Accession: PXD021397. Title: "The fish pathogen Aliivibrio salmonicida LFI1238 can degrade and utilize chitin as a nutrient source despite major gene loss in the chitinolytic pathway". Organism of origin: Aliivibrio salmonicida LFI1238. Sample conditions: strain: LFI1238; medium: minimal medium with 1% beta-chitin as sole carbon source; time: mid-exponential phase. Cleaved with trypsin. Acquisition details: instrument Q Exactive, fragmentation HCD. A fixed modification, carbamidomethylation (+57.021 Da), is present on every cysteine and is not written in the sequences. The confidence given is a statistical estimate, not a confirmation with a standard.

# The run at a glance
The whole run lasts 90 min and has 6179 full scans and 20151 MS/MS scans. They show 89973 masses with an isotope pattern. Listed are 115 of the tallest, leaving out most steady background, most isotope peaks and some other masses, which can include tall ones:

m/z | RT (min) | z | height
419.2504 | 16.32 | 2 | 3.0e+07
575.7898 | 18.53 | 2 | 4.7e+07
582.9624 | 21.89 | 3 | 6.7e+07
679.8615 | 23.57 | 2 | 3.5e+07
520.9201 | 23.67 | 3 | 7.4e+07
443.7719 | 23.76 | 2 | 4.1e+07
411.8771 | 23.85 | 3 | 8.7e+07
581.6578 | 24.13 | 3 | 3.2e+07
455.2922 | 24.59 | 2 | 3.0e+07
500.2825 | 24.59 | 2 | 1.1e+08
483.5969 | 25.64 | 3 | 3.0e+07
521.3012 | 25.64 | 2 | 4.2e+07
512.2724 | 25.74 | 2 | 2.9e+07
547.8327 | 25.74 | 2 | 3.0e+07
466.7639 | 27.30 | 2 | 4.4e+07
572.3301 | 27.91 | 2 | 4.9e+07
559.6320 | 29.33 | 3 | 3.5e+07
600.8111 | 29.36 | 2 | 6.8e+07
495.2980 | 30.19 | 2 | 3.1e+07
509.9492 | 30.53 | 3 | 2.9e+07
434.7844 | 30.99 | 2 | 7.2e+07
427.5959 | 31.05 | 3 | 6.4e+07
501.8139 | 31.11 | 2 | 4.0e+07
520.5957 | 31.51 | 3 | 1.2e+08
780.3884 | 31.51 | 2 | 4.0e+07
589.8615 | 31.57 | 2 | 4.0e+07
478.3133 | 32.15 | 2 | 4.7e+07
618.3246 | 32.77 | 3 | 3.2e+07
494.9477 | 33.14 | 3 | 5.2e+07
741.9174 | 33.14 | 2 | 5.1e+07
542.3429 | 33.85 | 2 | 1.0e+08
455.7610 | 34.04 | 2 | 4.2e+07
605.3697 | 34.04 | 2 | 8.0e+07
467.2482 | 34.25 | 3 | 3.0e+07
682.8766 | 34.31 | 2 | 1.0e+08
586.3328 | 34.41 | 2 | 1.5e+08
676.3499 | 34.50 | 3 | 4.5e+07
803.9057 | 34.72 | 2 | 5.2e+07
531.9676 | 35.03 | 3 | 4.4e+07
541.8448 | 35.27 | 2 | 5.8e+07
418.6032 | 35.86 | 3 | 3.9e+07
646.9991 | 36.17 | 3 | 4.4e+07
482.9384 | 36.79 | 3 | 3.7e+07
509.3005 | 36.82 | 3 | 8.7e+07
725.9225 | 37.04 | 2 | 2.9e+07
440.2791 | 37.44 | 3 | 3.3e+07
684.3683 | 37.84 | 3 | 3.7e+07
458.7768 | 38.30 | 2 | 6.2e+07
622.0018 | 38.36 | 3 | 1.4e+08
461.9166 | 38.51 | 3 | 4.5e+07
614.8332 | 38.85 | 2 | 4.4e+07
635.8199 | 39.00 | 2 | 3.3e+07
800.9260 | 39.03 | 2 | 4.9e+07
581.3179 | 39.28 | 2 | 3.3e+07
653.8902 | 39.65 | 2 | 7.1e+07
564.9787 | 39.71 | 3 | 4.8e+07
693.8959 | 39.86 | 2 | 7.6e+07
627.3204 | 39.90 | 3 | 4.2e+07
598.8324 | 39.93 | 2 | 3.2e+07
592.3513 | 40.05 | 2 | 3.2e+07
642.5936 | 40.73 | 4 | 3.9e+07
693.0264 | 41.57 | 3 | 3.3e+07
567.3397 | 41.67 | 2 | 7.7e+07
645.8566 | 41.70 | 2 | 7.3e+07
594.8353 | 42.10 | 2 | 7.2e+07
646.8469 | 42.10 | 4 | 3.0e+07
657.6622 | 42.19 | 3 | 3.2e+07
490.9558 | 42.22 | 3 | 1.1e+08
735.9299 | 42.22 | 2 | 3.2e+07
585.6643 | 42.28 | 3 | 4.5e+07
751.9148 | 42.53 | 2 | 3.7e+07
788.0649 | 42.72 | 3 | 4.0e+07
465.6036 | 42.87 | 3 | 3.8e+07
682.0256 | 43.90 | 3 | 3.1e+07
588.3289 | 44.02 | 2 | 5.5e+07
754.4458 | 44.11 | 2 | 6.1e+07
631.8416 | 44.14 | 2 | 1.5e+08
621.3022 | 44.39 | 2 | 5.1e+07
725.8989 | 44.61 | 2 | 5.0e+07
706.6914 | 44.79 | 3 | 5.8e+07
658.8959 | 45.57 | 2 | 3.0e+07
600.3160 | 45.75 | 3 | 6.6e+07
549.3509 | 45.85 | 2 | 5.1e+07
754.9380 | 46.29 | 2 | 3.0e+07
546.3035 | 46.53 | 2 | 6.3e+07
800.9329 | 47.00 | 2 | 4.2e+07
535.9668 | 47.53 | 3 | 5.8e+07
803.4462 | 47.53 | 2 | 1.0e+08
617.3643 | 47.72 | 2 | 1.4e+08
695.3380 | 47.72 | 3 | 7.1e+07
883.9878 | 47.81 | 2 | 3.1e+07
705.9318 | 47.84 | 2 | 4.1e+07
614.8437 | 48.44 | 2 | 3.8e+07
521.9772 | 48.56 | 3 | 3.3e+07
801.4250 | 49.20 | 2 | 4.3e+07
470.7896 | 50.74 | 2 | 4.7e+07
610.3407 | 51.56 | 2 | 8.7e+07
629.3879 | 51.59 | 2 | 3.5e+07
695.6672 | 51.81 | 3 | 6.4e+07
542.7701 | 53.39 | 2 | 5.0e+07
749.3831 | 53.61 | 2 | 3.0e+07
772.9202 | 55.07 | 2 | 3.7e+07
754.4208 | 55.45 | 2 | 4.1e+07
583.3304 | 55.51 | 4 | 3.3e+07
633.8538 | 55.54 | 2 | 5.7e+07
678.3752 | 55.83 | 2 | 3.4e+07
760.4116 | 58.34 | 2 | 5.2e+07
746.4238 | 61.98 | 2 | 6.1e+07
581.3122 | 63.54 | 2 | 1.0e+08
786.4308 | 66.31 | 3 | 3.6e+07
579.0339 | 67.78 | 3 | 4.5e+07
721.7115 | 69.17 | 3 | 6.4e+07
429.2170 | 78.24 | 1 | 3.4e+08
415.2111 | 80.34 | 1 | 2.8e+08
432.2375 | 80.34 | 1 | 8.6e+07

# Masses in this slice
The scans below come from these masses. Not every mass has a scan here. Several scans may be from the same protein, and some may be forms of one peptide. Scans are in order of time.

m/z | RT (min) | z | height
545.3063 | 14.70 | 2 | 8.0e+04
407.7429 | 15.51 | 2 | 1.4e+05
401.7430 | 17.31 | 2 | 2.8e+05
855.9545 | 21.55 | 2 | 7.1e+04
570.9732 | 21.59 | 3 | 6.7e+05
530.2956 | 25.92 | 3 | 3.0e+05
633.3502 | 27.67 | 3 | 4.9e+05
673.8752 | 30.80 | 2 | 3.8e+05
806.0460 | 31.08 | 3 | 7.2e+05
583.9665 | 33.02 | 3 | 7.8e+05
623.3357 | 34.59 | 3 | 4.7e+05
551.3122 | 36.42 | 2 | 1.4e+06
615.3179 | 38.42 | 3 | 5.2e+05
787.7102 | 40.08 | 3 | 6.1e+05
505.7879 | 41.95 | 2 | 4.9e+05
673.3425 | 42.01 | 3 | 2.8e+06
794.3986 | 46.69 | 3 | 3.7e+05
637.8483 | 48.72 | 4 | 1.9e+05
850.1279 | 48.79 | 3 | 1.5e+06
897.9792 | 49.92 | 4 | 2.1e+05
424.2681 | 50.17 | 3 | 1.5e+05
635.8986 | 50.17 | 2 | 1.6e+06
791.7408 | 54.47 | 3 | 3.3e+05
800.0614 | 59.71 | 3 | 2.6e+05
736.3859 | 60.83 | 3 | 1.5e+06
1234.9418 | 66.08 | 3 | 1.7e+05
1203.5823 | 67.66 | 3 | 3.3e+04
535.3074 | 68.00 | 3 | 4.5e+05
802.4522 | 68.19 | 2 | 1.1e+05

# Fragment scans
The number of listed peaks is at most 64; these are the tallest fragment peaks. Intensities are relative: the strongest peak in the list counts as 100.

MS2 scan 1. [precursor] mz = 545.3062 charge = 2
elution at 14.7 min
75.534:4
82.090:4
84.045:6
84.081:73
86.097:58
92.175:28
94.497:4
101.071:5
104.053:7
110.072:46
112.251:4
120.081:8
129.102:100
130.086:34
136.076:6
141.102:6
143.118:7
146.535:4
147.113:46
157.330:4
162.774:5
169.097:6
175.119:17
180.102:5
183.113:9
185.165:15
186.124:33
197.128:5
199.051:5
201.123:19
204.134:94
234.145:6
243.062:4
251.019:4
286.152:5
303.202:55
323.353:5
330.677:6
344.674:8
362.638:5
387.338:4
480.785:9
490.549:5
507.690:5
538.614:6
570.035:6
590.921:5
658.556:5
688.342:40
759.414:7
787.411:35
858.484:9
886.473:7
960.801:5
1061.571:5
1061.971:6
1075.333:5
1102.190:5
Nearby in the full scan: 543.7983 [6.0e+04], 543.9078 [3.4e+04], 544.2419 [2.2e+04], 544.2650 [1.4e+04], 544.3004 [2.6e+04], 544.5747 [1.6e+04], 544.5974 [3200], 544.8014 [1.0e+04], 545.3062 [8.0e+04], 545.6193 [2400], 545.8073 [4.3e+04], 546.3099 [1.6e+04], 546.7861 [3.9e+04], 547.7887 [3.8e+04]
Marked peaks: 147.113 y1, 204.134 y2, 303.202 y3, 480.785 y9 2+, 286.152 b2, 688.342 b6, 344.674 b6 2+, 787.411 b7, 886.473 b8, 129.102 y1-H2O, 130.086 y1-NH3, 186.124 y2-H2O, 759.414 a7, 858.484 a8, 84.045 E-H2O immonium, 84.081 K-NH3 immonium, 136.076 Y immonium
Sequences that fit:
  ERAPYAVVGK (99%)

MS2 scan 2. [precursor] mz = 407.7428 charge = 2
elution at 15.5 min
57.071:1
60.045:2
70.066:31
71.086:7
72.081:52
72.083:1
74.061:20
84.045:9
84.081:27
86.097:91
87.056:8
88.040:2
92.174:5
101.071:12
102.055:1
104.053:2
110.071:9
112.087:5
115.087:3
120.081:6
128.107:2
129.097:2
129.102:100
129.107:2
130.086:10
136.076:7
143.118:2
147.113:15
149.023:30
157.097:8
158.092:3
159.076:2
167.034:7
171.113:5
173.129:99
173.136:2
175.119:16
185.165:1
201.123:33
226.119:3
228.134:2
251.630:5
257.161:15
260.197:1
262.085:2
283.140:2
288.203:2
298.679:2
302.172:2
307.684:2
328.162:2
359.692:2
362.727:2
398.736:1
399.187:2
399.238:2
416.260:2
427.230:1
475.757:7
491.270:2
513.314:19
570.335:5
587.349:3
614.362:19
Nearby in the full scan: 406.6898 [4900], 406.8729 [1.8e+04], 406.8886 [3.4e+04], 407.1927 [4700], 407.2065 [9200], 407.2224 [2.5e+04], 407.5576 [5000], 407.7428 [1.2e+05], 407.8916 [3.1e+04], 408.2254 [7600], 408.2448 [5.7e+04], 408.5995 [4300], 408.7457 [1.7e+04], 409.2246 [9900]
Marked peaks: 175.119 y1, 288.203 y2, 416.260 y3, 513.314 y4, 257.161 y4 2+, 614.362 y5, 307.684 y5 2+, 201.123 b2, 302.172 b3, 158.092 y1-NH3, 399.238 y3-NH3, 298.679 y5-H2O 2+, 74.061 a1, 173.129 a2, 398.736 precursor-H2O 2+, 226.119 int PQ, 70.066 P immonium, 72.081 V immonium, 84.045 Q-NH3 immonium, 86.097 L/I immonium, 101.071 Q immonium, 112.087 R-NH3 immonium
Sequences that fit:
  TVTPQLR (99%)

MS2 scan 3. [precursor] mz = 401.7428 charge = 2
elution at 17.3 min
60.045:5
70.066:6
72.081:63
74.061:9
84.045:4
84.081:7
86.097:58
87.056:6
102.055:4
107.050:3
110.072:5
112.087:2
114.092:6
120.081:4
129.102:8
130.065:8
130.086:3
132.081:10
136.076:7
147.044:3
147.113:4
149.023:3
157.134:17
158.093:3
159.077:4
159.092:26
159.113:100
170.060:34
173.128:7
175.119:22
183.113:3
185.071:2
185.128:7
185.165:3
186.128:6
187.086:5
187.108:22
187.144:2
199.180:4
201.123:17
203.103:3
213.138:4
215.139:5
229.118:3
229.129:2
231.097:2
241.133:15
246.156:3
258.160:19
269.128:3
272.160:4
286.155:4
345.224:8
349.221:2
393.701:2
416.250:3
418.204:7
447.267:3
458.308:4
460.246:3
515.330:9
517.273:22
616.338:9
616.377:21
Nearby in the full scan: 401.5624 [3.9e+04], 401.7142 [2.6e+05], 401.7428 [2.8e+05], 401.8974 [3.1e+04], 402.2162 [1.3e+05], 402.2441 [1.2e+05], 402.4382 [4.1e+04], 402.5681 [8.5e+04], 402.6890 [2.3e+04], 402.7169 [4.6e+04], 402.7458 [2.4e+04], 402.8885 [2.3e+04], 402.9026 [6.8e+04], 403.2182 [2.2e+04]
Marked peaks: 175.119 y1, 246.156 y2, 345.224 y3, 458.308 y4, 515.330 y5, 616.377 y6, 187.108 b2, 158.093 y1-NH3, 229.129 y2-NH3, 349.221 y7-H2O 2+, 60.045 a1, 159.113 a2, 159.077 int TG, 173.128 int VT-CO, 183.113 int VT-H2O, 201.123 int VT, 272.160 int TGL, 72.081 V immonium, 74.061 T immonium, 86.097 L/I immonium, 112.087 R-NH3 immonium
Sequences that fit:
  SVTGLVAR (99%)

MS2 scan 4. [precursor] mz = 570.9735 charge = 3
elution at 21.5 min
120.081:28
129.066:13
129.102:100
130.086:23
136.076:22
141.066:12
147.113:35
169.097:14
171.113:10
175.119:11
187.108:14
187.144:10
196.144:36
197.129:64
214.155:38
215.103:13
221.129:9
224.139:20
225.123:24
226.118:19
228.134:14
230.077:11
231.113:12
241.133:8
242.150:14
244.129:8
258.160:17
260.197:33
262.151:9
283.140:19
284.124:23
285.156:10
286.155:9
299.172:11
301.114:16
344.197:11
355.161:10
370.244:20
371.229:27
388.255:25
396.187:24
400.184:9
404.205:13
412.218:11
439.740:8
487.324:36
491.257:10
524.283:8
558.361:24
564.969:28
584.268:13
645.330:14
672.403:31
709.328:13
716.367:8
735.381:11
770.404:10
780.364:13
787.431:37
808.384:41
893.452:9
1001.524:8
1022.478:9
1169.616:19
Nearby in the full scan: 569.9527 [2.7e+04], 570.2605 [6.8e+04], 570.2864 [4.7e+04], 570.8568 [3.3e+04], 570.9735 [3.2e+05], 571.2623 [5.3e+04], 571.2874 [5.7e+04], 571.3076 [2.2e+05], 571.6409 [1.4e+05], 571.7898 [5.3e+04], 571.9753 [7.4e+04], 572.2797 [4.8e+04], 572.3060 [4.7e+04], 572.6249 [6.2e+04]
Marked peaks: 147.113 y1, 260.197 y2, 388.255 y3, 487.324 y4, 558.361 y5, 672.403 y6, 787.431 y7, 1001.524 y9, 1169.616 y11, 735.381 y14 2+, 242.150 b2, 299.172 b3, 129.102 y1-H2O, 130.086 y1-NH3, 370.244 y3-H2O, 371.229 y3-NH3, 770.404 y7-NH3, 224.139 b2-H2O, 225.123 b2-NH3, 396.187 b4-H2O, 524.283 b5-H2O, 808.384 b8-NH3, 404.205 b8-H2O 2+, 1022.478 b10-NH3, 214.155 a2, 564.969 precursor-H2O 3+, 169.097 int PA, 171.113 int LG, 187.108 int DV-CO, 215.103 int DV, 228.134 int VQ, 230.077 int DN, 244.129 int DK, 284.124 int PAD, 285.156 int NAV, 301.114 int DNA, 400.184 int VDNA, 412.218 int DKPA
Sequences that fit:
  QLGDKPADVDNAVQLK (99%)

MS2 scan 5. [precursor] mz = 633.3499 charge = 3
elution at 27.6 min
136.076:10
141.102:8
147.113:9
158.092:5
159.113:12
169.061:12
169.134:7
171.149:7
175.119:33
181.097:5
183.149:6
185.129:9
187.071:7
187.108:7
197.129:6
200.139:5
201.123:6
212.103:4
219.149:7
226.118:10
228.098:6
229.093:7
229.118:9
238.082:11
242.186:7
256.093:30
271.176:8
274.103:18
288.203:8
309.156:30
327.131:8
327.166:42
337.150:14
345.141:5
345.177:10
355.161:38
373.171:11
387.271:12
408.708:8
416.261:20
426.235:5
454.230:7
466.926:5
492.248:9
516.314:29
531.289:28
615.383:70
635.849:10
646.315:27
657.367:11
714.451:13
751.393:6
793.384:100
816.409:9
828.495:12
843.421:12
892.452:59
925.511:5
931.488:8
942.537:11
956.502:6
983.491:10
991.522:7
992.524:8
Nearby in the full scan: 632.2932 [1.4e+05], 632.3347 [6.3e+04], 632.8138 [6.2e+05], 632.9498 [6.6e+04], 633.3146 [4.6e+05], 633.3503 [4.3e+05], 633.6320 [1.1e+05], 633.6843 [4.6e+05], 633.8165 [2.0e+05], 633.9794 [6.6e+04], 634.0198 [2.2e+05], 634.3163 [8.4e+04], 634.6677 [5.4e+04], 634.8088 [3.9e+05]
Marked peaks: 175.119 y1, 288.203 y2, 387.271 y3, 516.314 y4, 615.383 y5, 714.451 y6, 828.495 y7, 942.537 y8, 242.186 b2, 843.421 b7, 956.502 b8, 158.092 y1-NH3, 271.176 y2-NH3, 925.511 y8-NH3, 327.131 int EQS-H2O, 345.141 int EQS
Sequences that fit:
  LKEQSEQINNVVEVIR (99%)
Probably mixed in: EGSVVFDDQIR, charge 2, m/z 632.81; its peaks: 187.071 b2, 274.103 b3, 373.171 b4, 416.261 y3, 531.289 y4, 646.315 y5, 793.384 y6, 892.452 y7, 991.522 y8

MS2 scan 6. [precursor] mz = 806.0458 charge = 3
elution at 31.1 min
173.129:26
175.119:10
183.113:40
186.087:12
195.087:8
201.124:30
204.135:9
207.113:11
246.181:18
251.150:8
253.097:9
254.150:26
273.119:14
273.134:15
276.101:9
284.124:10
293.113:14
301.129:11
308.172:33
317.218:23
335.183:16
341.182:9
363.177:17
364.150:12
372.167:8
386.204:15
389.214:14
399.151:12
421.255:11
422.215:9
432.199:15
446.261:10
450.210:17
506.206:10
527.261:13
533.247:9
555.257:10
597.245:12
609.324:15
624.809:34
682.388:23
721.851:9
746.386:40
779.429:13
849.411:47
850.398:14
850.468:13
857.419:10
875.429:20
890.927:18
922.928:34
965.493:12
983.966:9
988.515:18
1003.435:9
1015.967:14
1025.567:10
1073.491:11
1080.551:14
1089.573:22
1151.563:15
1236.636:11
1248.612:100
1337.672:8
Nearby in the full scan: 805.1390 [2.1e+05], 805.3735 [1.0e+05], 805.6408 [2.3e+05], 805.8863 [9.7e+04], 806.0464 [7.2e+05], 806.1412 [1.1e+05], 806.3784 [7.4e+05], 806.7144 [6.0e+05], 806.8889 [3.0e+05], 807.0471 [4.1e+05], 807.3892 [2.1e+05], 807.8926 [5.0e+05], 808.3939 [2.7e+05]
Marked peaks: 246.181 y2, 317.218 y3, 446.261 y4, 609.324 y5, 779.429 y7, 850.468 y8, 965.493 y9, 1151.563 y11, 1248.612 y12, 624.809 y12 2+, 721.851 y14 2+, 849.411 y17 2+, 922.928 y18 2+, 1015.967 y19 2+, 201.124 b2, 386.204 b4, 890.927 y18-CH4SO 2+, 983.966 y19-CH4SO 2+, 183.113 b2-H2O, 254.150 b3-H2O, 555.257 b5-NH3, 173.129 a2, 186.087 int AN, 195.087 int GH, 273.119 int SAN, 273.134 int NW-CO, 284.124 int PGE, 293.113 int YE, 301.129 int NW, 363.177 int PAGH, 364.150 int YEA, 372.167 int ANW, 399.151 int PGED
Sequences that fit:
  LSANWM(ox)SPAGHPGEDAGLYEAVK (99%)

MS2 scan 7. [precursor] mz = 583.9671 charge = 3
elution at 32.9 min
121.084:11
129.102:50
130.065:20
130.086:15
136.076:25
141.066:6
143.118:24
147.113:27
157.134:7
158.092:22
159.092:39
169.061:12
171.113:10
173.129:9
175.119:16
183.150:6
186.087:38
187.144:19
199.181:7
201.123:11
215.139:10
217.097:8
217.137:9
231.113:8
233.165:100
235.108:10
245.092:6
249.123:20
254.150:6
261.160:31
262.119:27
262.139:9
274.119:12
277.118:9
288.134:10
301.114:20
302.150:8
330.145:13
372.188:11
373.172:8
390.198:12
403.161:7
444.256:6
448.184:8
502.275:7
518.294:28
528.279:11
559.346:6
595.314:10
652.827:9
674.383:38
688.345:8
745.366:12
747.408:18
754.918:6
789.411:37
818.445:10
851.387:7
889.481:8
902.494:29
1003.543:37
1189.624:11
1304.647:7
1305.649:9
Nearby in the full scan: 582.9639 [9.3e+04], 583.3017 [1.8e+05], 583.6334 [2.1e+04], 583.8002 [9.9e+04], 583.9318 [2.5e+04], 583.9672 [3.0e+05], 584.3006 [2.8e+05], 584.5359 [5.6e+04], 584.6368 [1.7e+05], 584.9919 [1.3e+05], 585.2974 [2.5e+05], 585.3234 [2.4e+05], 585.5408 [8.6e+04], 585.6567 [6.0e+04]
Marked peaks: 147.113 y1, 262.139 y2, 390.198 y3, 518.294 y4, 674.383 y6, 789.411 y7, 902.494 y8, 1003.543 y9, 502.275 y9 2+, 1189.624 y10, 595.314 y10 2+, 1304.647 y11, 652.827 y11 2+, 688.345 y12 2+, 745.366 y13 2+, 261.160 b2, 129.102 y1-H2O, 130.086 y1-NH3, 372.188 y3-H2O, 373.172 y3-NH3, 233.165 a2, 158.092 int NA-CO, 186.087 int NA, 187.144 int TI-CO, 215.139 int TI, 262.119 int FN, 288.134 int WT, 301.114 int NAD, 403.161 int DWT, 448.184 int FNAD, 159.092 W immonium, 1305.649 y11 iso1
Sequences that fit:
  IFNADWTIDGVKQDK (99%)

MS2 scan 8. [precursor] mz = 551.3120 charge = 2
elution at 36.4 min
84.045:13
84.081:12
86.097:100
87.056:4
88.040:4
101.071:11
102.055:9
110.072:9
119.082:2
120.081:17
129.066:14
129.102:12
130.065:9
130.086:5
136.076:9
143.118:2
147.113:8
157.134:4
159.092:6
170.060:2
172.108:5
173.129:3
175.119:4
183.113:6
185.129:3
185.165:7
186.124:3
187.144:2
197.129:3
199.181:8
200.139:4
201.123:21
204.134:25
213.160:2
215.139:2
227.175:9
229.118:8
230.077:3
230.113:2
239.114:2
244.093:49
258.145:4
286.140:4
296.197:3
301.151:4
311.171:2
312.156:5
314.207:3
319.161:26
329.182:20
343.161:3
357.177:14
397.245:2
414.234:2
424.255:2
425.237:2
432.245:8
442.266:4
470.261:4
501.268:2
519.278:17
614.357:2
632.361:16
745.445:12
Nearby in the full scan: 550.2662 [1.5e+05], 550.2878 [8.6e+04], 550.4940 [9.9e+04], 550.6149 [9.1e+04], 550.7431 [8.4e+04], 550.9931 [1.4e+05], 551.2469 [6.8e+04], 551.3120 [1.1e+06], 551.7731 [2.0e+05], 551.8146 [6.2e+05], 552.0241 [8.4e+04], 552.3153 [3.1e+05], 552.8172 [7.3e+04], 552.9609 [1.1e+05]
Marked peaks: 147.113 y1, 519.278 y4, 632.361 y5, 227.175 b2, 470.261 b4, 129.102 y1-H2O, 130.086 y1-NH3, 501.268 y4-H2O, 614.357 y5-H2O, 199.181 a2, 442.266 a4, 357.177 int LNE, 84.045 E-H2O immonium, 84.081 K-NH3 immonium, 86.097 L/I immonium, 87.056 N immonium, 88.040 D immonium, 102.055 E immonium
Sequences that fit:
  LLNEIEDKK (95%)

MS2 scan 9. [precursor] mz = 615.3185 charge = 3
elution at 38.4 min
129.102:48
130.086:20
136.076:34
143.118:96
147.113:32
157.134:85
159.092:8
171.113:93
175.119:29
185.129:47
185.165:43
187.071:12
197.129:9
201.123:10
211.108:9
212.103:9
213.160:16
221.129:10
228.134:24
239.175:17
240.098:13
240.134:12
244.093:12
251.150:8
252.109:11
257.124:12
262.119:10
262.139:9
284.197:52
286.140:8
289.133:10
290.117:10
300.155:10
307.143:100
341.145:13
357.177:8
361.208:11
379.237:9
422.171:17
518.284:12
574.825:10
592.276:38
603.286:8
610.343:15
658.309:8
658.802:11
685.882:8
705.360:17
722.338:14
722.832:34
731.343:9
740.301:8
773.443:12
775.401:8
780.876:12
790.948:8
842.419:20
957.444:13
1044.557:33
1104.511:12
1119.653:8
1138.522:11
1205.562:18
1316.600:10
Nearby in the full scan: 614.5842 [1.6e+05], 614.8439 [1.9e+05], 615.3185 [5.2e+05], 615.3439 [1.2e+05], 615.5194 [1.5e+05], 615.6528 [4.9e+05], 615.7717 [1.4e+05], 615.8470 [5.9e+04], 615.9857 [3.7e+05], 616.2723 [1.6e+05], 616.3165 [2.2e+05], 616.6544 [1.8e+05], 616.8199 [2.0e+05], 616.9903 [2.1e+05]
Marked peaks: 147.113 y1, 307.143 y2, 422.171 y3, 592.276 y5, 705.360 y6, 842.419 y7, 957.444 y8, 1104.511 y9, 1205.562 y10, 603.286 y10 2+, 731.343 y12 2+, 780.876 y13 2+, 171.113 b2, 284.197 b3, 129.102 y1-H2O, 130.086 y1-NH3, 289.133 y2-H2O, 290.117 y2-NH3, 1316.600 y11-NH3, 658.309 y11-H2O 2+, 658.802 y11-NH3 2+, 722.338 y12-H2O 2+, 722.832 y12-NH3 2+, 143.118 a2, 157.134 int AL-CO, 185.129 int AL, 185.165 int LV-CO, 213.160 int LV, 228.134 int VQ, 251.150 int HL, 257.124 int QQ, 286.140 int GLD
Sequences that fit:
  VALVQQTFDHLGLDCK (99%)

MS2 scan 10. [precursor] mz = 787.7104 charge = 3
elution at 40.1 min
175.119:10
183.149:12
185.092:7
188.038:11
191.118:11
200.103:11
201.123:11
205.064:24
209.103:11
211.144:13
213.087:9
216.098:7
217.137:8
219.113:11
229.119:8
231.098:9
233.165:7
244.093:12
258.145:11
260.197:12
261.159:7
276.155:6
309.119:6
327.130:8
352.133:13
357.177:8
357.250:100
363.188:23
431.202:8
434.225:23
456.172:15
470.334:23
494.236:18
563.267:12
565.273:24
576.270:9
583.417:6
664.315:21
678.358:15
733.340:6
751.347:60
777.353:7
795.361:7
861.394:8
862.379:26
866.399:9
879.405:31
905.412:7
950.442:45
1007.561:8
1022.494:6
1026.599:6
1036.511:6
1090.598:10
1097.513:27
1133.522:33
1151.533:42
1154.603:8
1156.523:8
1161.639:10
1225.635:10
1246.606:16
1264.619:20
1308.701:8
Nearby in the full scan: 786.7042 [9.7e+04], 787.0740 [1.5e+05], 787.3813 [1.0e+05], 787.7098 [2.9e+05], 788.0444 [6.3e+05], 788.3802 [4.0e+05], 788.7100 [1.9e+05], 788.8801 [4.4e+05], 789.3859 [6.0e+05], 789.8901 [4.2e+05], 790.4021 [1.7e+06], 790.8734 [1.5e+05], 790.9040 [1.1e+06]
Marked peaks: 276.155 y2, 363.188 y3, 434.225 y4, 563.267 y5, 664.315 y6, 751.347 y7, 879.405 y8, 950.442 y9, 1097.513 y10, 231.098 b2, 795.361 b7, 866.399 b8, 1036.511 b10, 1151.533 b11, 576.270 b11 2+, 1264.619 b12, 258.145 y2-H2O, 209.103 y4-NH3 2+, 733.340 y7-H2O, 861.394 y8-H2O, 862.379 y8-NH3, 431.202 y8-H2O 2+, 213.087 b2-H2O, 327.130 b3-H2O, 456.172 b4-H2O, 777.353 b7-H2O, 905.412 b9-H2O, 1133.522 b11-H2O, 1246.606 b12-H2O, 191.118 int FA-CO, 200.103 int AQ, 201.123 int LD-CO, 216.098 int TN, 219.113 int FA, 229.119 int LD, 233.165 int IF-CO, 244.093 int NE, 261.159 int IF, 357.177 int NEL
Sequences that fit:
  ETNELAHAGLDIFAQSTEASEK (99%)

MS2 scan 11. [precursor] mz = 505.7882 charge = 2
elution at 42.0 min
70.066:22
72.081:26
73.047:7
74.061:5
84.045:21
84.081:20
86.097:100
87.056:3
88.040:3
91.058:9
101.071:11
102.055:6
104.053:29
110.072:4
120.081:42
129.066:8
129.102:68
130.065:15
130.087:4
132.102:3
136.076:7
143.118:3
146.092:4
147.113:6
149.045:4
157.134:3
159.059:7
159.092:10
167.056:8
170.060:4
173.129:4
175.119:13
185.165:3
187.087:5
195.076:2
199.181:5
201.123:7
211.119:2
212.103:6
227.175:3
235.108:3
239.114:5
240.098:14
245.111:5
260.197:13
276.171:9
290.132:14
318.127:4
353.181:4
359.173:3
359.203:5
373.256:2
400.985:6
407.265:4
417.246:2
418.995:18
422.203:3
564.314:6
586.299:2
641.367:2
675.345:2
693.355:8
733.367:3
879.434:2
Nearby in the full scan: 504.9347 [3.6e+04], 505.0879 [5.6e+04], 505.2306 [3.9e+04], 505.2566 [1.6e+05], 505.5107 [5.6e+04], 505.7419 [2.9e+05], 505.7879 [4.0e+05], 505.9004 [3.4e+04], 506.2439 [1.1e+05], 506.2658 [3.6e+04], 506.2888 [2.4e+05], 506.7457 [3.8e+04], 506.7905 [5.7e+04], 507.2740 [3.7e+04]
Marked peaks: 132.102 y1, 260.197 y2, 407.265 y3, 641.367 y5, 239.114 b2-H2O, 240.098 b2-NH3, 353.181 b3-NH3, 586.299 b5-H2O, 733.367 b6-H2O, 101.071 a1, 84.045 Q-NH3 immonium, 84.081 K-NH3 immonium, 86.097 L/I immonium, 120.081 F immonium
Sequences that fit:
  QQLSFFKL (99%)
Probably mixed in: MWEFLER, charge 2, m/z 505.74; its peaks: 175.119 y1, 318.127 b2, 417.246 y3, 564.314 y4, 693.355 y5, 879.434 y6

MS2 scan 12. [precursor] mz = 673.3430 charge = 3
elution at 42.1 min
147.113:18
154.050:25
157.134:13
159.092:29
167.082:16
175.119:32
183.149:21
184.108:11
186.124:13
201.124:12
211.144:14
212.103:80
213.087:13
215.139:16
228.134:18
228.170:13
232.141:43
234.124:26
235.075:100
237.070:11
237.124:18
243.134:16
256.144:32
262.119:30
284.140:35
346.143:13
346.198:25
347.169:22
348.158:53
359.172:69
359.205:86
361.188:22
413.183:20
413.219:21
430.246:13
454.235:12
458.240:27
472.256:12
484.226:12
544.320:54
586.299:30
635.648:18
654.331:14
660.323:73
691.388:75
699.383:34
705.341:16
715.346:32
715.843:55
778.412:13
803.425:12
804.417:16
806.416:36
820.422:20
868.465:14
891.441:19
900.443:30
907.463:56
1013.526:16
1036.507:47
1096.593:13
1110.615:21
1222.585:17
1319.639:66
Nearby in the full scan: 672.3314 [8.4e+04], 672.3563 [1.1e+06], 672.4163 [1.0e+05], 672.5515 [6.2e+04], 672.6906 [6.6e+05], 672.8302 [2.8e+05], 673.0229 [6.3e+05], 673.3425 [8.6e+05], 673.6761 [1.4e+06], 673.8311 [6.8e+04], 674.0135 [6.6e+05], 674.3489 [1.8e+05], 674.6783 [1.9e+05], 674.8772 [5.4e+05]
Marked peaks: 175.119 y1, 359.205 y3, 544.320 y5, 691.388 y6, 346.198 y6 2+, 806.416 y7, 907.463 y8, 454.235 y8 2+, 1036.507 y9, 1222.585 y10, 1319.639 y11, 660.323 y11 2+, 635.648 y16 3+, 211.144 b2, 472.256 b4, 699.383 b6, 715.346 y12-H2O 2+, 715.843 y12-NH3 2+, 183.149 a2, 184.108 int PN-CO, 186.124 int GK, 212.103 int PN, 228.134 int VQ, 234.124 int NF-CO, 256.144 int PW-CO, 262.119 int NF, 284.140 int PW, 359.172 int PNF, 361.188 int NFV, 413.183 int PWE, 430.246 int FGKP, 458.240 int PNFV, 586.299 int PNFVQ, 159.092 W immonium
Sequences that fit:
  IPNFVQPWETDFGKPSR (99%)

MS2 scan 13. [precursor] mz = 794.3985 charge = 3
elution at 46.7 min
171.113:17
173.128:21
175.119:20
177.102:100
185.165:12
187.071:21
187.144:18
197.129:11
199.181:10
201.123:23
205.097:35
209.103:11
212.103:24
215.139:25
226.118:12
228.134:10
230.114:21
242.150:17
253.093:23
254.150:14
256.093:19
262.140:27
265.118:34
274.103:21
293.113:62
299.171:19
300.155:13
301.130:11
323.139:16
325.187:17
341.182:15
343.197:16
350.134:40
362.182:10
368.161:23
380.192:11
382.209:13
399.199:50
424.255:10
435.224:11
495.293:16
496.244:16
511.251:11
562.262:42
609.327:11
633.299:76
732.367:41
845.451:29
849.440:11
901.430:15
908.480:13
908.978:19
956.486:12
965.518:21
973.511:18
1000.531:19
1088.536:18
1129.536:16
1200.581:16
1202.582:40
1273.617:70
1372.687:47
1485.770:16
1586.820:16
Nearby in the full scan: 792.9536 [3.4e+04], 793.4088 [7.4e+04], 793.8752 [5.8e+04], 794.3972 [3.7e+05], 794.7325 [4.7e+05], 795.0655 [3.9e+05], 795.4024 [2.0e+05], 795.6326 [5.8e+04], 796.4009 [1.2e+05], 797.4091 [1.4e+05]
Marked peaks: 262.140 y2, 399.199 y3, 562.262 y4, 633.299 y5, 732.367 y6, 845.451 y7, 973.511 y8, 1088.536 y9, 1202.582 y10, 1273.617 y11, 1372.687 y12, 1485.770 y13, 1586.820 y14, 205.097 b2, 368.161 b3, 956.486 y8-NH3, 177.102 a2, 171.113 int GI, 187.071 int EG, 187.144 int TL-CO, 197.129 int TL-H2O, 212.103 int QT-H2O, 215.139 int TL, 230.114 int QT, 242.150 int IQ, 253.093 int HD, 265.118 int YE-CO, 293.113 int YE, 299.171 int GIQ, 300.155 int EGI, 301.130 int YH, 325.187 int IQT-H2O, 343.197 int IQT, 350.134 int YEG
Sequences that fit:
  GFYEGIQTLVANDQLVAYHDK (99%)

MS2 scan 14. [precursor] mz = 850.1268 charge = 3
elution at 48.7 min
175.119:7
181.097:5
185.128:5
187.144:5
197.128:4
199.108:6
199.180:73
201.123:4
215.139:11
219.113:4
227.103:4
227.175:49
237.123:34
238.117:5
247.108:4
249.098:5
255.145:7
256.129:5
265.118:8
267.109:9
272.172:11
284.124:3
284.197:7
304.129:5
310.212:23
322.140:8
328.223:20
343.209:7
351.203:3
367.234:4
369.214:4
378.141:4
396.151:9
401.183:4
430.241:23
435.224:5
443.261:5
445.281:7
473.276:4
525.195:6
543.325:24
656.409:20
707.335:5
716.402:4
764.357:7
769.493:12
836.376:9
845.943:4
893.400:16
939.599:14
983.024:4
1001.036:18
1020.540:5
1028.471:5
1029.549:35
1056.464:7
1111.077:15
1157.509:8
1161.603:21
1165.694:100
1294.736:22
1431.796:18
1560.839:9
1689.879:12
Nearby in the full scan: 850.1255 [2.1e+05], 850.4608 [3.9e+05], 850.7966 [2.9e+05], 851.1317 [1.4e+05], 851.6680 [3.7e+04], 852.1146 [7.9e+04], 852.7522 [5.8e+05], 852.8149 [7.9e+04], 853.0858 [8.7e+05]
Marked peaks: 175.119 y1, 272.172 y2, 343.209 y3, 430.241 y4, 543.325 y5, 656.409 y6, 769.493 y7, 939.599 y9, 1165.694 y11, 1294.736 y12, 1431.796 y13, 716.402 y13 2+, 1560.839 y14, 1689.879 y15, 1001.036 y18 2+, 1029.549 y19 2+, 1111.077 y20 2+, 1161.603 y21 2+, 227.175 b2, 328.223 b3, 255.145 y2-NH3, 1020.540 y19-H2O 2+, 310.212 b3-H2O, 473.276 b4-H2O, 199.180 a2, 181.097 int PT-H2O, 187.144 int LT-CO, 197.128 int LT-H2O, 199.108 int PT, 201.123 int LS, 215.139 int LT, 227.103 int EP, 237.123 int TY-CO, 238.117 int GPT-H2O, 247.108 int TY-H2O, 249.098 int EH-H2O, 256.129 int GPT, 265.118 int TY, 267.109 int EH, 284.124 int PEG, 284.197 int GLL, 304.129 int TYG-H2O, 322.140 int TYG, 369.214 int GPTI, 378.141 int EEH-H2O, 396.151 int EEH, 435.224 int LTYG, 525.195 int EEHE, 707.335 int PTIEEH
Sequences that fit:
  LLTYGPTIEEHEPEGLLLLSAPR (99%)

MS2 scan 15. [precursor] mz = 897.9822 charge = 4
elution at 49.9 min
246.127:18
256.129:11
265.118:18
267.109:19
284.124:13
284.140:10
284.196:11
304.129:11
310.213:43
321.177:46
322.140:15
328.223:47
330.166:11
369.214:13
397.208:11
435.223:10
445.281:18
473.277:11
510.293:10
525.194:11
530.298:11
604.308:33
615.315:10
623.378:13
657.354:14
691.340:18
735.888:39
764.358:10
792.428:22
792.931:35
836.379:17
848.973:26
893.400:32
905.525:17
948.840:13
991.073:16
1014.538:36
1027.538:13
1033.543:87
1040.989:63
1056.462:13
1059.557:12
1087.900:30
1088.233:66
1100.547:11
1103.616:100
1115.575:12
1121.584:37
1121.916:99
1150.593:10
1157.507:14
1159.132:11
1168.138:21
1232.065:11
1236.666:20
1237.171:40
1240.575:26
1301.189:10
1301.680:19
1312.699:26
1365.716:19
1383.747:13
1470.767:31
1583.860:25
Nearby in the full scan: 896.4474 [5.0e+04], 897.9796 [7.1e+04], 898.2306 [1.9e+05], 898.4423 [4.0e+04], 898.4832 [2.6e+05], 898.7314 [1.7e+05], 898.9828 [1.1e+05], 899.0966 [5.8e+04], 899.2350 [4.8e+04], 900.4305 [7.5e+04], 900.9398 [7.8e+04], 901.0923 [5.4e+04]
Against scan 14, this peptide measures about 1040.54 Da heavier. Recurring here: that scan's b3. Moved by the same mass, divided by the ion's charge: that scan's y2 to 1312.699 (y12 here), y3 to 1383.747 (y13 here), y4 to 1470.767 (y14 here), y5 to 1583.860 (y15 here), y13 2+ to 1236.666 (y23 2+ here).
Marked peaks: 321.177 y3, 604.308 y5, 691.340 y6, 1059.557 y10, 1312.699 y12, 1383.747 y13, 1470.767 y14, 735.888 y14 2+, 1583.860 y15, 792.428 y15 2+, 848.973 y16 2+, 1103.616 y21 2+, 1168.138 y22 2+, 1236.666 y23 2+, 1301.189 y24 2+, 1365.716 y25 2+, 1014.538 y28 3+, 1033.543 y29 3+, 1087.900 y30 3+, 1121.584 y31 3+, 328.223 b3, 1159.132 y22-H2O 2+, 310.213 b3-H2O, 473.277 b4-H2O, 530.298 b5-H2O, 256.129 int GPT, 265.118 int TY, 267.109 int EH, 284.124 int PEG, 284.140 int PW, 284.196 int GLL, 304.129 int TYG-H2O, 322.140 int TYG, 369.214 int GPTI, 397.208 int PEGL, 435.223 int LTYG, 510.293 int PEGLL, 525.194 int EEHE, 623.378 int PEGLLL, 792.931 y15 2+ iso1, 1088.233 y30 3+ iso1, 1121.916 y31 3+ iso1, 1237.171 y23 2+ iso1, 1301.680 y24 2+ iso1
Sequences that fit:
  LLTYGPTIEEHEPEGLLLLSAPRPGTISPWSSK (99%)

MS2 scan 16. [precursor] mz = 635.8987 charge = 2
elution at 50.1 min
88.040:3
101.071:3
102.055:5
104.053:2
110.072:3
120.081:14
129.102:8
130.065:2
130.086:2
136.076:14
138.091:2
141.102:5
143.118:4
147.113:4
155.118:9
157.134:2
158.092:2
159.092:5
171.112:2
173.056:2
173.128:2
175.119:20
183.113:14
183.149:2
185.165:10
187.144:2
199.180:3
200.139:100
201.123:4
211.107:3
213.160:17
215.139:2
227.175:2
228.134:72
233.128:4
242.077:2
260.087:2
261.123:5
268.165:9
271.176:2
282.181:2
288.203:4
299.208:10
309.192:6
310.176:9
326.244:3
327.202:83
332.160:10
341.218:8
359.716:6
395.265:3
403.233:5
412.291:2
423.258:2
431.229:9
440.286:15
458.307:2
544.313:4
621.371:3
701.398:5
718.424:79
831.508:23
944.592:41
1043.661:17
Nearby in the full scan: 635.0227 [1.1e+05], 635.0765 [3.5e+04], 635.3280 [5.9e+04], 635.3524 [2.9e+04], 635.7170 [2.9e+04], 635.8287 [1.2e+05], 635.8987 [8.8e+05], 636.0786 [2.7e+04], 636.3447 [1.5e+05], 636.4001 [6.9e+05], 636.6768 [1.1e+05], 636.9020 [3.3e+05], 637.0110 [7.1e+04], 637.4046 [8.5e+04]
Marked peaks: 175.119 y1, 288.203 y2, 458.307 y4, 621.371 y5, 718.424 y6, 359.716 y6 2+, 831.508 y7, 944.592 y8, 1043.661 y9, 228.134 b2, 327.202 b3, 440.286 b4, 158.092 y1-NH3, 271.176 y2-NH3, 701.398 y6-NH3, 211.107 b2-NH3, 309.192 b3-H2O, 310.176 b3-NH3, 423.258 b4-NH3, 200.139 a2, 299.208 a3, 412.291 a4, 143.118 int AV-CO, 171.112 int AV, 185.165 int LV-CO, 199.180 int LI-CO, 213.160 int LV, 227.175 int LI, 233.128 int PY-CO, 261.123 int PY, 326.244 int LVL, 332.160 int PYA, 431.229 int PYAV, 544.313 int PYAVI, 136.076 Y immonium
Sequences that fit:
  NLVLIPYAVIR (99%)

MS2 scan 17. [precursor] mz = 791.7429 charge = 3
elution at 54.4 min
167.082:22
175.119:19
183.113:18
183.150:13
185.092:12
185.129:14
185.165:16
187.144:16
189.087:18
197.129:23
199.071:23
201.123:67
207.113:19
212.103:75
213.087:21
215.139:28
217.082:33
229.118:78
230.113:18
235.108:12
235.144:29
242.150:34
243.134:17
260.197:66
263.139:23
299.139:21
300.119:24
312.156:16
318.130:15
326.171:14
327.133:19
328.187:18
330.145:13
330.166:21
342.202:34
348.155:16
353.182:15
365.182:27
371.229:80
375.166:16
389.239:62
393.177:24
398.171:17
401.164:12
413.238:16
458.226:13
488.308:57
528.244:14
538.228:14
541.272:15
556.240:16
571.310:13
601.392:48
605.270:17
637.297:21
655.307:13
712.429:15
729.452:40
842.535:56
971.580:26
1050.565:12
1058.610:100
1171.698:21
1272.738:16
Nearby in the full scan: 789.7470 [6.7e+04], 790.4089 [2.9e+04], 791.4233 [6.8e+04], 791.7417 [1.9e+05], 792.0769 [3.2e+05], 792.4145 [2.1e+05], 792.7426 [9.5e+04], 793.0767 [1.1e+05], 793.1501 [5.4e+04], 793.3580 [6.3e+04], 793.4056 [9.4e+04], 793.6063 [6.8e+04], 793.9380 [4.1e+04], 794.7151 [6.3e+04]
Marked peaks: 260.197 y2, 389.239 y3, 488.308 y4, 601.392 y5, 729.452 y6, 842.535 y7, 971.580 y8, 1058.610 y9, 1171.698 y10, 1272.738 y11, 230.113 b3, 393.177 b4, 556.240 b5, 655.307 b6, 371.229 y3-H2O, 712.429 y6-NH3, 212.103 b3-H2O, 375.166 b4-H2O, 538.228 b5-H2O, 637.297 b6-H2O, 365.182 a4, 528.244 a5, 183.113 int LS-H2O, 187.144 int TL-CO, 189.087 int TS, 197.129 int TL-H2O, 199.071 int SE-H2O, 201.123 int LS, 207.113 int AY-CO, 215.139 int TL, 217.082 int SE, 229.118 int VE, 235.108 int AY, 235.144 int YV-CO, 242.150 int LQ, 243.134 int EL, 263.139 int YV, 299.139 int YY-CO, 300.119 int ETS-H2O, 312.156 int VET-H2O, 318.130 int ETS, 327.133 int YY, 330.166 int VET, 342.202 int LVE, 398.171 int AYY, 458.226 int SELQ
Sequences that fit:
  GTAYYVETSETLSELQLVELK (99%)

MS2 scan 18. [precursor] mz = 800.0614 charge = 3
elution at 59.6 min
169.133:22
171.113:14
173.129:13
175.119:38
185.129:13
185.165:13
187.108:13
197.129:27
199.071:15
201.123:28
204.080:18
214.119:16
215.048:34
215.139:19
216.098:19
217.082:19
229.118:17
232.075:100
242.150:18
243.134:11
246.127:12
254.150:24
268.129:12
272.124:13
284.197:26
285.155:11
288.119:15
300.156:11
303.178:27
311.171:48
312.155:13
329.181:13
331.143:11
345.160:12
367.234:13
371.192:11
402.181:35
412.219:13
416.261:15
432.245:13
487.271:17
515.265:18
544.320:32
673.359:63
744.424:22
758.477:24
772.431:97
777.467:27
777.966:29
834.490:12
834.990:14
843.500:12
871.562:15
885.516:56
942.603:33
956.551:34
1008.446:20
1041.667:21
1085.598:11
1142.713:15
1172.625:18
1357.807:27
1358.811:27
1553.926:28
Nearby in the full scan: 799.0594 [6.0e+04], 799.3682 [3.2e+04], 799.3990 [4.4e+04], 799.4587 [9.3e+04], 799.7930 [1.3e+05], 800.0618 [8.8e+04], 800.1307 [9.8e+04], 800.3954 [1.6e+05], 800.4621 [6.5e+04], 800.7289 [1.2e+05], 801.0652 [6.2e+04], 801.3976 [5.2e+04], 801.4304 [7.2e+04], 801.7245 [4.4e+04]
Marked peaks: 175.119 y1, 303.178 y2, 416.261 y3, 544.320 y4, 673.359 y5, 772.431 y6, 885.516 y7, 956.551 y8, 1085.598 y9, 1172.625 y10, 201.123 b2, 1008.446 b9, 173.129 a2, 284.197 int AIV, 288.119 int ASE, 371.192 int EQI
Sequences that fit:
  ISGNNYVMEFASEAIVEQIQR (99%)
Probably mixed in: ACIGIITNPVNTTVAIAAEVLKK, charge 3, m/z 799.46; its peaks: 232.075 b2, 345.160 b3, 402.181 b4, 515.265 b5, 758.477 y7, 871.562 y8, 942.603 y9, 1041.667 y10, 1142.713 y11, 1357.807 y13, 1553.926 y15

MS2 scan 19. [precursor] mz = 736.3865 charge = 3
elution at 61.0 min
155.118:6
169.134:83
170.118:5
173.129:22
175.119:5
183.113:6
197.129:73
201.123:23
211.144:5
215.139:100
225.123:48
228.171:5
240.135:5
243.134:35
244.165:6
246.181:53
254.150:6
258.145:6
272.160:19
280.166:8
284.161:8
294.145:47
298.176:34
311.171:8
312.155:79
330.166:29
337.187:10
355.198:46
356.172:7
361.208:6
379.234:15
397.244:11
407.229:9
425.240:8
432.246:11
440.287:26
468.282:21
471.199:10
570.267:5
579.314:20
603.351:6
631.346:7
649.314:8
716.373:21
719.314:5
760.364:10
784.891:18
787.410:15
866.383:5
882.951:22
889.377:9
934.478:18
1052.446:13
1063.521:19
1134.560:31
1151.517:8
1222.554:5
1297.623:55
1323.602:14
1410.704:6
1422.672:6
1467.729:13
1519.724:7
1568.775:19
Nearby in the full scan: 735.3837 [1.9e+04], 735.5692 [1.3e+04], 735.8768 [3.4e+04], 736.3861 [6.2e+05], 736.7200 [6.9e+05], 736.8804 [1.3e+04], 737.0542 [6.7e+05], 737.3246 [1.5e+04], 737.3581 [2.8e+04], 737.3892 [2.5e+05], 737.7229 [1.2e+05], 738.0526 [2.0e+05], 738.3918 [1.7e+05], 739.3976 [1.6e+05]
Marked peaks: 246.181 y2, 361.208 y3, 432.246 y4, 579.314 y5, 716.373 y6, 787.410 y7, 934.478 y8, 1063.521 y9, 1134.560 y10, 1297.623 y11, 649.314 y11 2+, 1410.704 y12, 1467.729 y13, 1568.775 y14, 784.891 y14 2+, 882.951 y16 2+, 243.134 b2, 330.166 b3, 228.171 y2-H2O, 225.123 b2-H2O, 312.155 b3-H2O, 425.240 b4-H2O, 215.139 a2, 169.134 int PV-CO, 173.129 int LS-CO, 183.113 int LS-H2O, 197.129 int PV, 201.123 int LS, 211.144 int LP, 240.135 int VTG-H2O, 254.150 int TGI-H2O, 258.145 int VTG, 272.160 int TGI, 280.166 int SLP-H2O, 298.176 int SLP, 355.198 int PVTG, 356.172 int FAH, 397.244 int SLPV, 468.282 int PVTGI, 471.199 int HFAD, 631.346 int PVTGIY
Sequences that fit:
  ELSLPVTGIYAEFAHFADVK (99%)

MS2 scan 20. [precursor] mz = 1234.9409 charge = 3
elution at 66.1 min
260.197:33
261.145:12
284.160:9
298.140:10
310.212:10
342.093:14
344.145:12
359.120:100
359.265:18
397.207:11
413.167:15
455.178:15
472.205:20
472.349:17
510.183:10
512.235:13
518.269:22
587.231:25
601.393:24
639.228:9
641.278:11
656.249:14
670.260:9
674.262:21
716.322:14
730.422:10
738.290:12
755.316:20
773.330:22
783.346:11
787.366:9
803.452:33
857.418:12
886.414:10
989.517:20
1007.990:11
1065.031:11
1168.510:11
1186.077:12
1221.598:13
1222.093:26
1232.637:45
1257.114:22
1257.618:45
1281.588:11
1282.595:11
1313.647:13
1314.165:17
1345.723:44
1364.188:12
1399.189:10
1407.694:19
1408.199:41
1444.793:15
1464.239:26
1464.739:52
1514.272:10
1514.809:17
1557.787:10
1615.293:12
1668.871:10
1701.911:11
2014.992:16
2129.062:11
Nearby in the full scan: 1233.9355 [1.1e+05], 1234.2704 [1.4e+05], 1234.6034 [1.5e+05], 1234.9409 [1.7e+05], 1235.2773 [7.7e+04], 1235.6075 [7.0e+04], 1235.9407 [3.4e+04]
Marked peaks: 260.197 y2, 359.265 y3, 472.349 y4, 601.393 y5, 803.452 y7, 989.517 y9, 1232.637 y12, 1345.723 y13, 1444.793 y14, 1668.871 y16, 2014.992 y19, 1007.990 y19 2+, 1186.077 y22 2+, 1221.598 y23 2+, 1257.114 y24 2+, 1313.647 y25 2+, 1364.188 y26 2+, 1407.694 y27 2+, 1464.239 y28 2+, 359.120 b3, 472.205 b4, 587.231 b5, 674.262 b6, 773.330 b7, 886.414 b8, 1399.189 y27-NH3 2+, 342.093 b3-NH3, 455.178 b4-NH3, 656.249 b6-H2O, 755.316 b7-H2O, 344.145 int DLD, 1222.093 y23 2+ iso1, 1257.618 y24 2+ iso1, 1408.199 y27 2+ iso1, 1464.739 y28 2+ iso1
Sequences that fit:
  NEDLDSVLSTLAANELGECSHVIGSVADSDELVIK isolated at M+3 (95%)

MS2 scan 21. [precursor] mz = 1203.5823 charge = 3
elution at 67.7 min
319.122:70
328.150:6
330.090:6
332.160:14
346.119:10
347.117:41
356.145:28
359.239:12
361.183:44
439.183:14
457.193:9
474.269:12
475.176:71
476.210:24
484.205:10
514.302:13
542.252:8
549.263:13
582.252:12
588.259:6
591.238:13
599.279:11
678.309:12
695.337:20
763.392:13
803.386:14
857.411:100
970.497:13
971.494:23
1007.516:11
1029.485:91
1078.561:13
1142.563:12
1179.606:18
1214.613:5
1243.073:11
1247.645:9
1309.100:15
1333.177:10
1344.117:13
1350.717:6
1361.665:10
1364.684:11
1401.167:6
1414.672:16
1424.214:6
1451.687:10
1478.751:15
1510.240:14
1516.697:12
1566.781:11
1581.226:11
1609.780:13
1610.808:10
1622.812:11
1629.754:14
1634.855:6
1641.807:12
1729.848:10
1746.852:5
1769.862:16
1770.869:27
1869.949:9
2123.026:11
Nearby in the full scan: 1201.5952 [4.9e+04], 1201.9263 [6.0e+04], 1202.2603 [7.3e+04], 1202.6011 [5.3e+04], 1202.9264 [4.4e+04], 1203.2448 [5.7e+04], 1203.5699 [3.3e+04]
Marked peaks: 361.183 y3, 476.210 y4, 591.238 y5, 803.386 y7, 1029.485 y9, 1142.563 y10, 1414.672 y13, 1641.807 y16, 1769.862 y18, 1424.214 y28 2+, 1510.240 y30 2+, 1566.781 y31 2+, 347.117 b2, 475.176 b3, 588.259 b4, 319.122 a2, 1770.869 y18 iso1
Sequences that fit:
  CWQLGDANPIAFIHDVGAGGISNALPELVDDGER isolated at M+2 (90%)

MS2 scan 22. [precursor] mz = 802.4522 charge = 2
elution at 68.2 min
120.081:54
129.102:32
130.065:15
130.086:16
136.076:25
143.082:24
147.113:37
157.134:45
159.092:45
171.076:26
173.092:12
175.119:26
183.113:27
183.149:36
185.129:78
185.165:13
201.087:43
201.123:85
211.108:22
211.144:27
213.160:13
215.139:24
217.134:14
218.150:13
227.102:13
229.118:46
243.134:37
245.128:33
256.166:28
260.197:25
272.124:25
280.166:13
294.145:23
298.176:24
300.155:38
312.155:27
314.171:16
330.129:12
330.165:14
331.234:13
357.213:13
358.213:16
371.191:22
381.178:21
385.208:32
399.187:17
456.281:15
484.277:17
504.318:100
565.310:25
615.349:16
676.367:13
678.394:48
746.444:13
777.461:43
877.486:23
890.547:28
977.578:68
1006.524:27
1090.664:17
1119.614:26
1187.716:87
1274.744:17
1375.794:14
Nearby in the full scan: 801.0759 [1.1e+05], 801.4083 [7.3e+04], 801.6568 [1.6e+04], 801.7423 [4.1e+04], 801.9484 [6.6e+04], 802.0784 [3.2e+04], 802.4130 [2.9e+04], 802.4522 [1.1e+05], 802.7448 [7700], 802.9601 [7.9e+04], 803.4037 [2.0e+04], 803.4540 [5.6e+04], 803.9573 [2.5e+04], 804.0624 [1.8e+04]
Marked peaks: 175.119 y1, 565.310 y5, 678.394 y6, 777.461 y7, 890.547 y8, 977.578 y9, 1090.664 y10, 1187.716 y11, 1274.744 y12, 1375.794 y13, 229.118 b2, 330.165 b3, 211.108 b2-H2O, 312.155 b3-H2O, 399.187 b4-H2O, 201.123 a2, 280.166 int SPL-H2O, 298.176 int SPL, 120.081 F immonium
Sequences that fit:
  EVTSPLSLVITAFAR (90%)
Probably mixed in: LAAEVLEMIEPFIK, charge 2, m/z 801.94; its peaks: 147.113 y1, 185.129 b2, 256.166 b3, 260.197 y2, 385.208 b4, 484.277 b5, 504.318 y4, 746.444 y6, 877.486 y7, 1006.524 y8, 1119.614 y9

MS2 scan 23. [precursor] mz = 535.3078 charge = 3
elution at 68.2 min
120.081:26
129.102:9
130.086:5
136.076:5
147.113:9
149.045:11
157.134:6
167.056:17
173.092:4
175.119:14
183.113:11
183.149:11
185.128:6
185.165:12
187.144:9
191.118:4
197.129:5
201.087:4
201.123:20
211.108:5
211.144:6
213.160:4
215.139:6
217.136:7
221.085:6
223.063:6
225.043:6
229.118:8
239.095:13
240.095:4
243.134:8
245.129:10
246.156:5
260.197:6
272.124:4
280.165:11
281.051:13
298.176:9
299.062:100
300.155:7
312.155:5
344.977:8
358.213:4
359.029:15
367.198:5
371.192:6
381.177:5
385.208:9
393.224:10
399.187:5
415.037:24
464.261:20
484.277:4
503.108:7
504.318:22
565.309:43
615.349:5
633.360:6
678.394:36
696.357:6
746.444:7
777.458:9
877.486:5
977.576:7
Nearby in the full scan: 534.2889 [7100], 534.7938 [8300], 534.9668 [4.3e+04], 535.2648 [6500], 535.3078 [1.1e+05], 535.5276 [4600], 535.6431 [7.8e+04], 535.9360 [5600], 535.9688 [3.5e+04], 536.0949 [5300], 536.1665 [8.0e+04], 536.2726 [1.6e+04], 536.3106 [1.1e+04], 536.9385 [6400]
The same neutral mass as scan 22, at another charge and at about the same time. The peaks in common include scan 22's b2, y1, y5, y6, y7 and y9.
Marked peaks: 175.119 y1, 246.156 y2, 393.224 y3, 464.261 y4, 565.309 y5, 678.394 y6, 777.458 y7, 977.576 y9, 229.118 b2, 211.108 b2-H2O, 312.155 b3-H2O, 399.187 b4-H2O, 696.357 b7-H2O, 201.123 a2, 280.165 int SPL-H2O, 298.176 int SPL, 120.081 F immonium
Sequences that fit:
  EVTSPLSLVITAFAR (99%)
Probably mixed in: LAAEVLEMIEPFIK, charge 3, m/z 534.97; its peaks: 147.113 y1, 185.128 b2, 260.197 y2, 385.208 b4, 484.277 b5, 504.318 y4, 633.360 y5, 746.444 y6, 877.486 y7

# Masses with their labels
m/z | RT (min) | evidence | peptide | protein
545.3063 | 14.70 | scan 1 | ERAPYAVVGK | purL
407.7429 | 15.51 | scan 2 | TVTPQLR | purL
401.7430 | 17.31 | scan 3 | SVTGLVAR | purL
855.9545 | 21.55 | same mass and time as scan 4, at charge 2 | QLGDKPADVDNAVQLK | purL
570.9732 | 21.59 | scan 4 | QLGDKPADVDNAVQLK | purL
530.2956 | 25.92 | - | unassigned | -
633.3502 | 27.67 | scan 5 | LKEQSEQINNVVEVIR | Methyl-accepting chemotaxis citrate transducer (B6ERY2)
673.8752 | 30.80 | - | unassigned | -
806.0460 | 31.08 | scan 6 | LSANWM(ox)SPAGHPGEDAGLYEAVK | purL
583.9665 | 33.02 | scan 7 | IFNADWTIDGVKQDK | purL
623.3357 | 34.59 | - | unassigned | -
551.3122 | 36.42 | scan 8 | LLNEIEDKK | Methyl-accepting chemotaxis citrate transducer (B6ERY2)
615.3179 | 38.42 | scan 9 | VALVQQTFDHLGLDCK | pepE
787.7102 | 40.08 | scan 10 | ETNELAHAGLDIFAQSTEASEK | Methyl-accepting chemotaxis citrate transducer (B6ERY2)
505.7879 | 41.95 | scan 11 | QQLSFFKL | Methyl-accepting chemotaxis citrate transducer (B6ERY2)
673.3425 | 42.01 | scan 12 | IPNFVQPWETDFGKPSR | purL
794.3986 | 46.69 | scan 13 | GFYEGIQTLVANDQLVAYHDK | purL
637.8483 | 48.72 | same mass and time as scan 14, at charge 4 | LLTYGPTIEEHEPEGLLLLSAPR | purL
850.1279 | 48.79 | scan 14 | LLTYGPTIEEHEPEGLLLLSAPR | purL
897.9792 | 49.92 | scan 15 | LLTYGPTIEEHEPEGLLLLSAPRPGTISPWSSK | purL
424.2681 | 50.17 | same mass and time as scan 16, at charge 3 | NLVLIPYAVIR | pepE
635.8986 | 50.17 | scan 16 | NLVLIPYAVIR | pepE
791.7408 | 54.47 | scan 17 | GTAYYVETSETLSELQLVELK | purL
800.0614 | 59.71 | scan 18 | ISGNNYVMEFASEAIVEQIQR | pepE
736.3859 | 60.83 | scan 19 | ELSLPVTGIYAEFAHFADVK | purL
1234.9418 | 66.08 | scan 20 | NEDLDSVLSTLAANELGECSHVIGSVADSDELVIK isolated at M+3 | purL
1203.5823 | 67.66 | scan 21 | CWQLGDANPIAFIHDVGAGGISNALPELVDDGER isolated at M+2 | purL
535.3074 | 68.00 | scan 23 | EVTSPLSLVITAFAR | purL
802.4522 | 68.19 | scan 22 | EVTSPLSLVITAFAR | purL

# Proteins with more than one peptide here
- Scans 1, 2, 3, 4, 6, 7, 12, 13, 14, 15, 17, 19, 20, 21, 22 and 23: 15 peptides of Phosphoribosylformylglycinamidine synthase (purL, B6EH08). These scans cover residues 24-43, 57-89, 108-128, 222-236, 343-359, 489-522, 571-580, 660-667, 737-759, 794-808, 815-821, 852-888 and 942-976 of its 1309 residues.
- Scans 5, 8, 10 and 11: 4 peptides of Methyl-accepting chemotaxis citrate transducer (VSAL_II0712, B6ERY2). These scans cover residues 98-106, 329-350, 365-380 and 539-546 of its 546 residues.
- Scans 9, 16 and 18: 3 peptides of Peptidase E (pepE, B6ESN9). These scans cover residues 11-31, 36-46 and 53-68 of its 245 residues.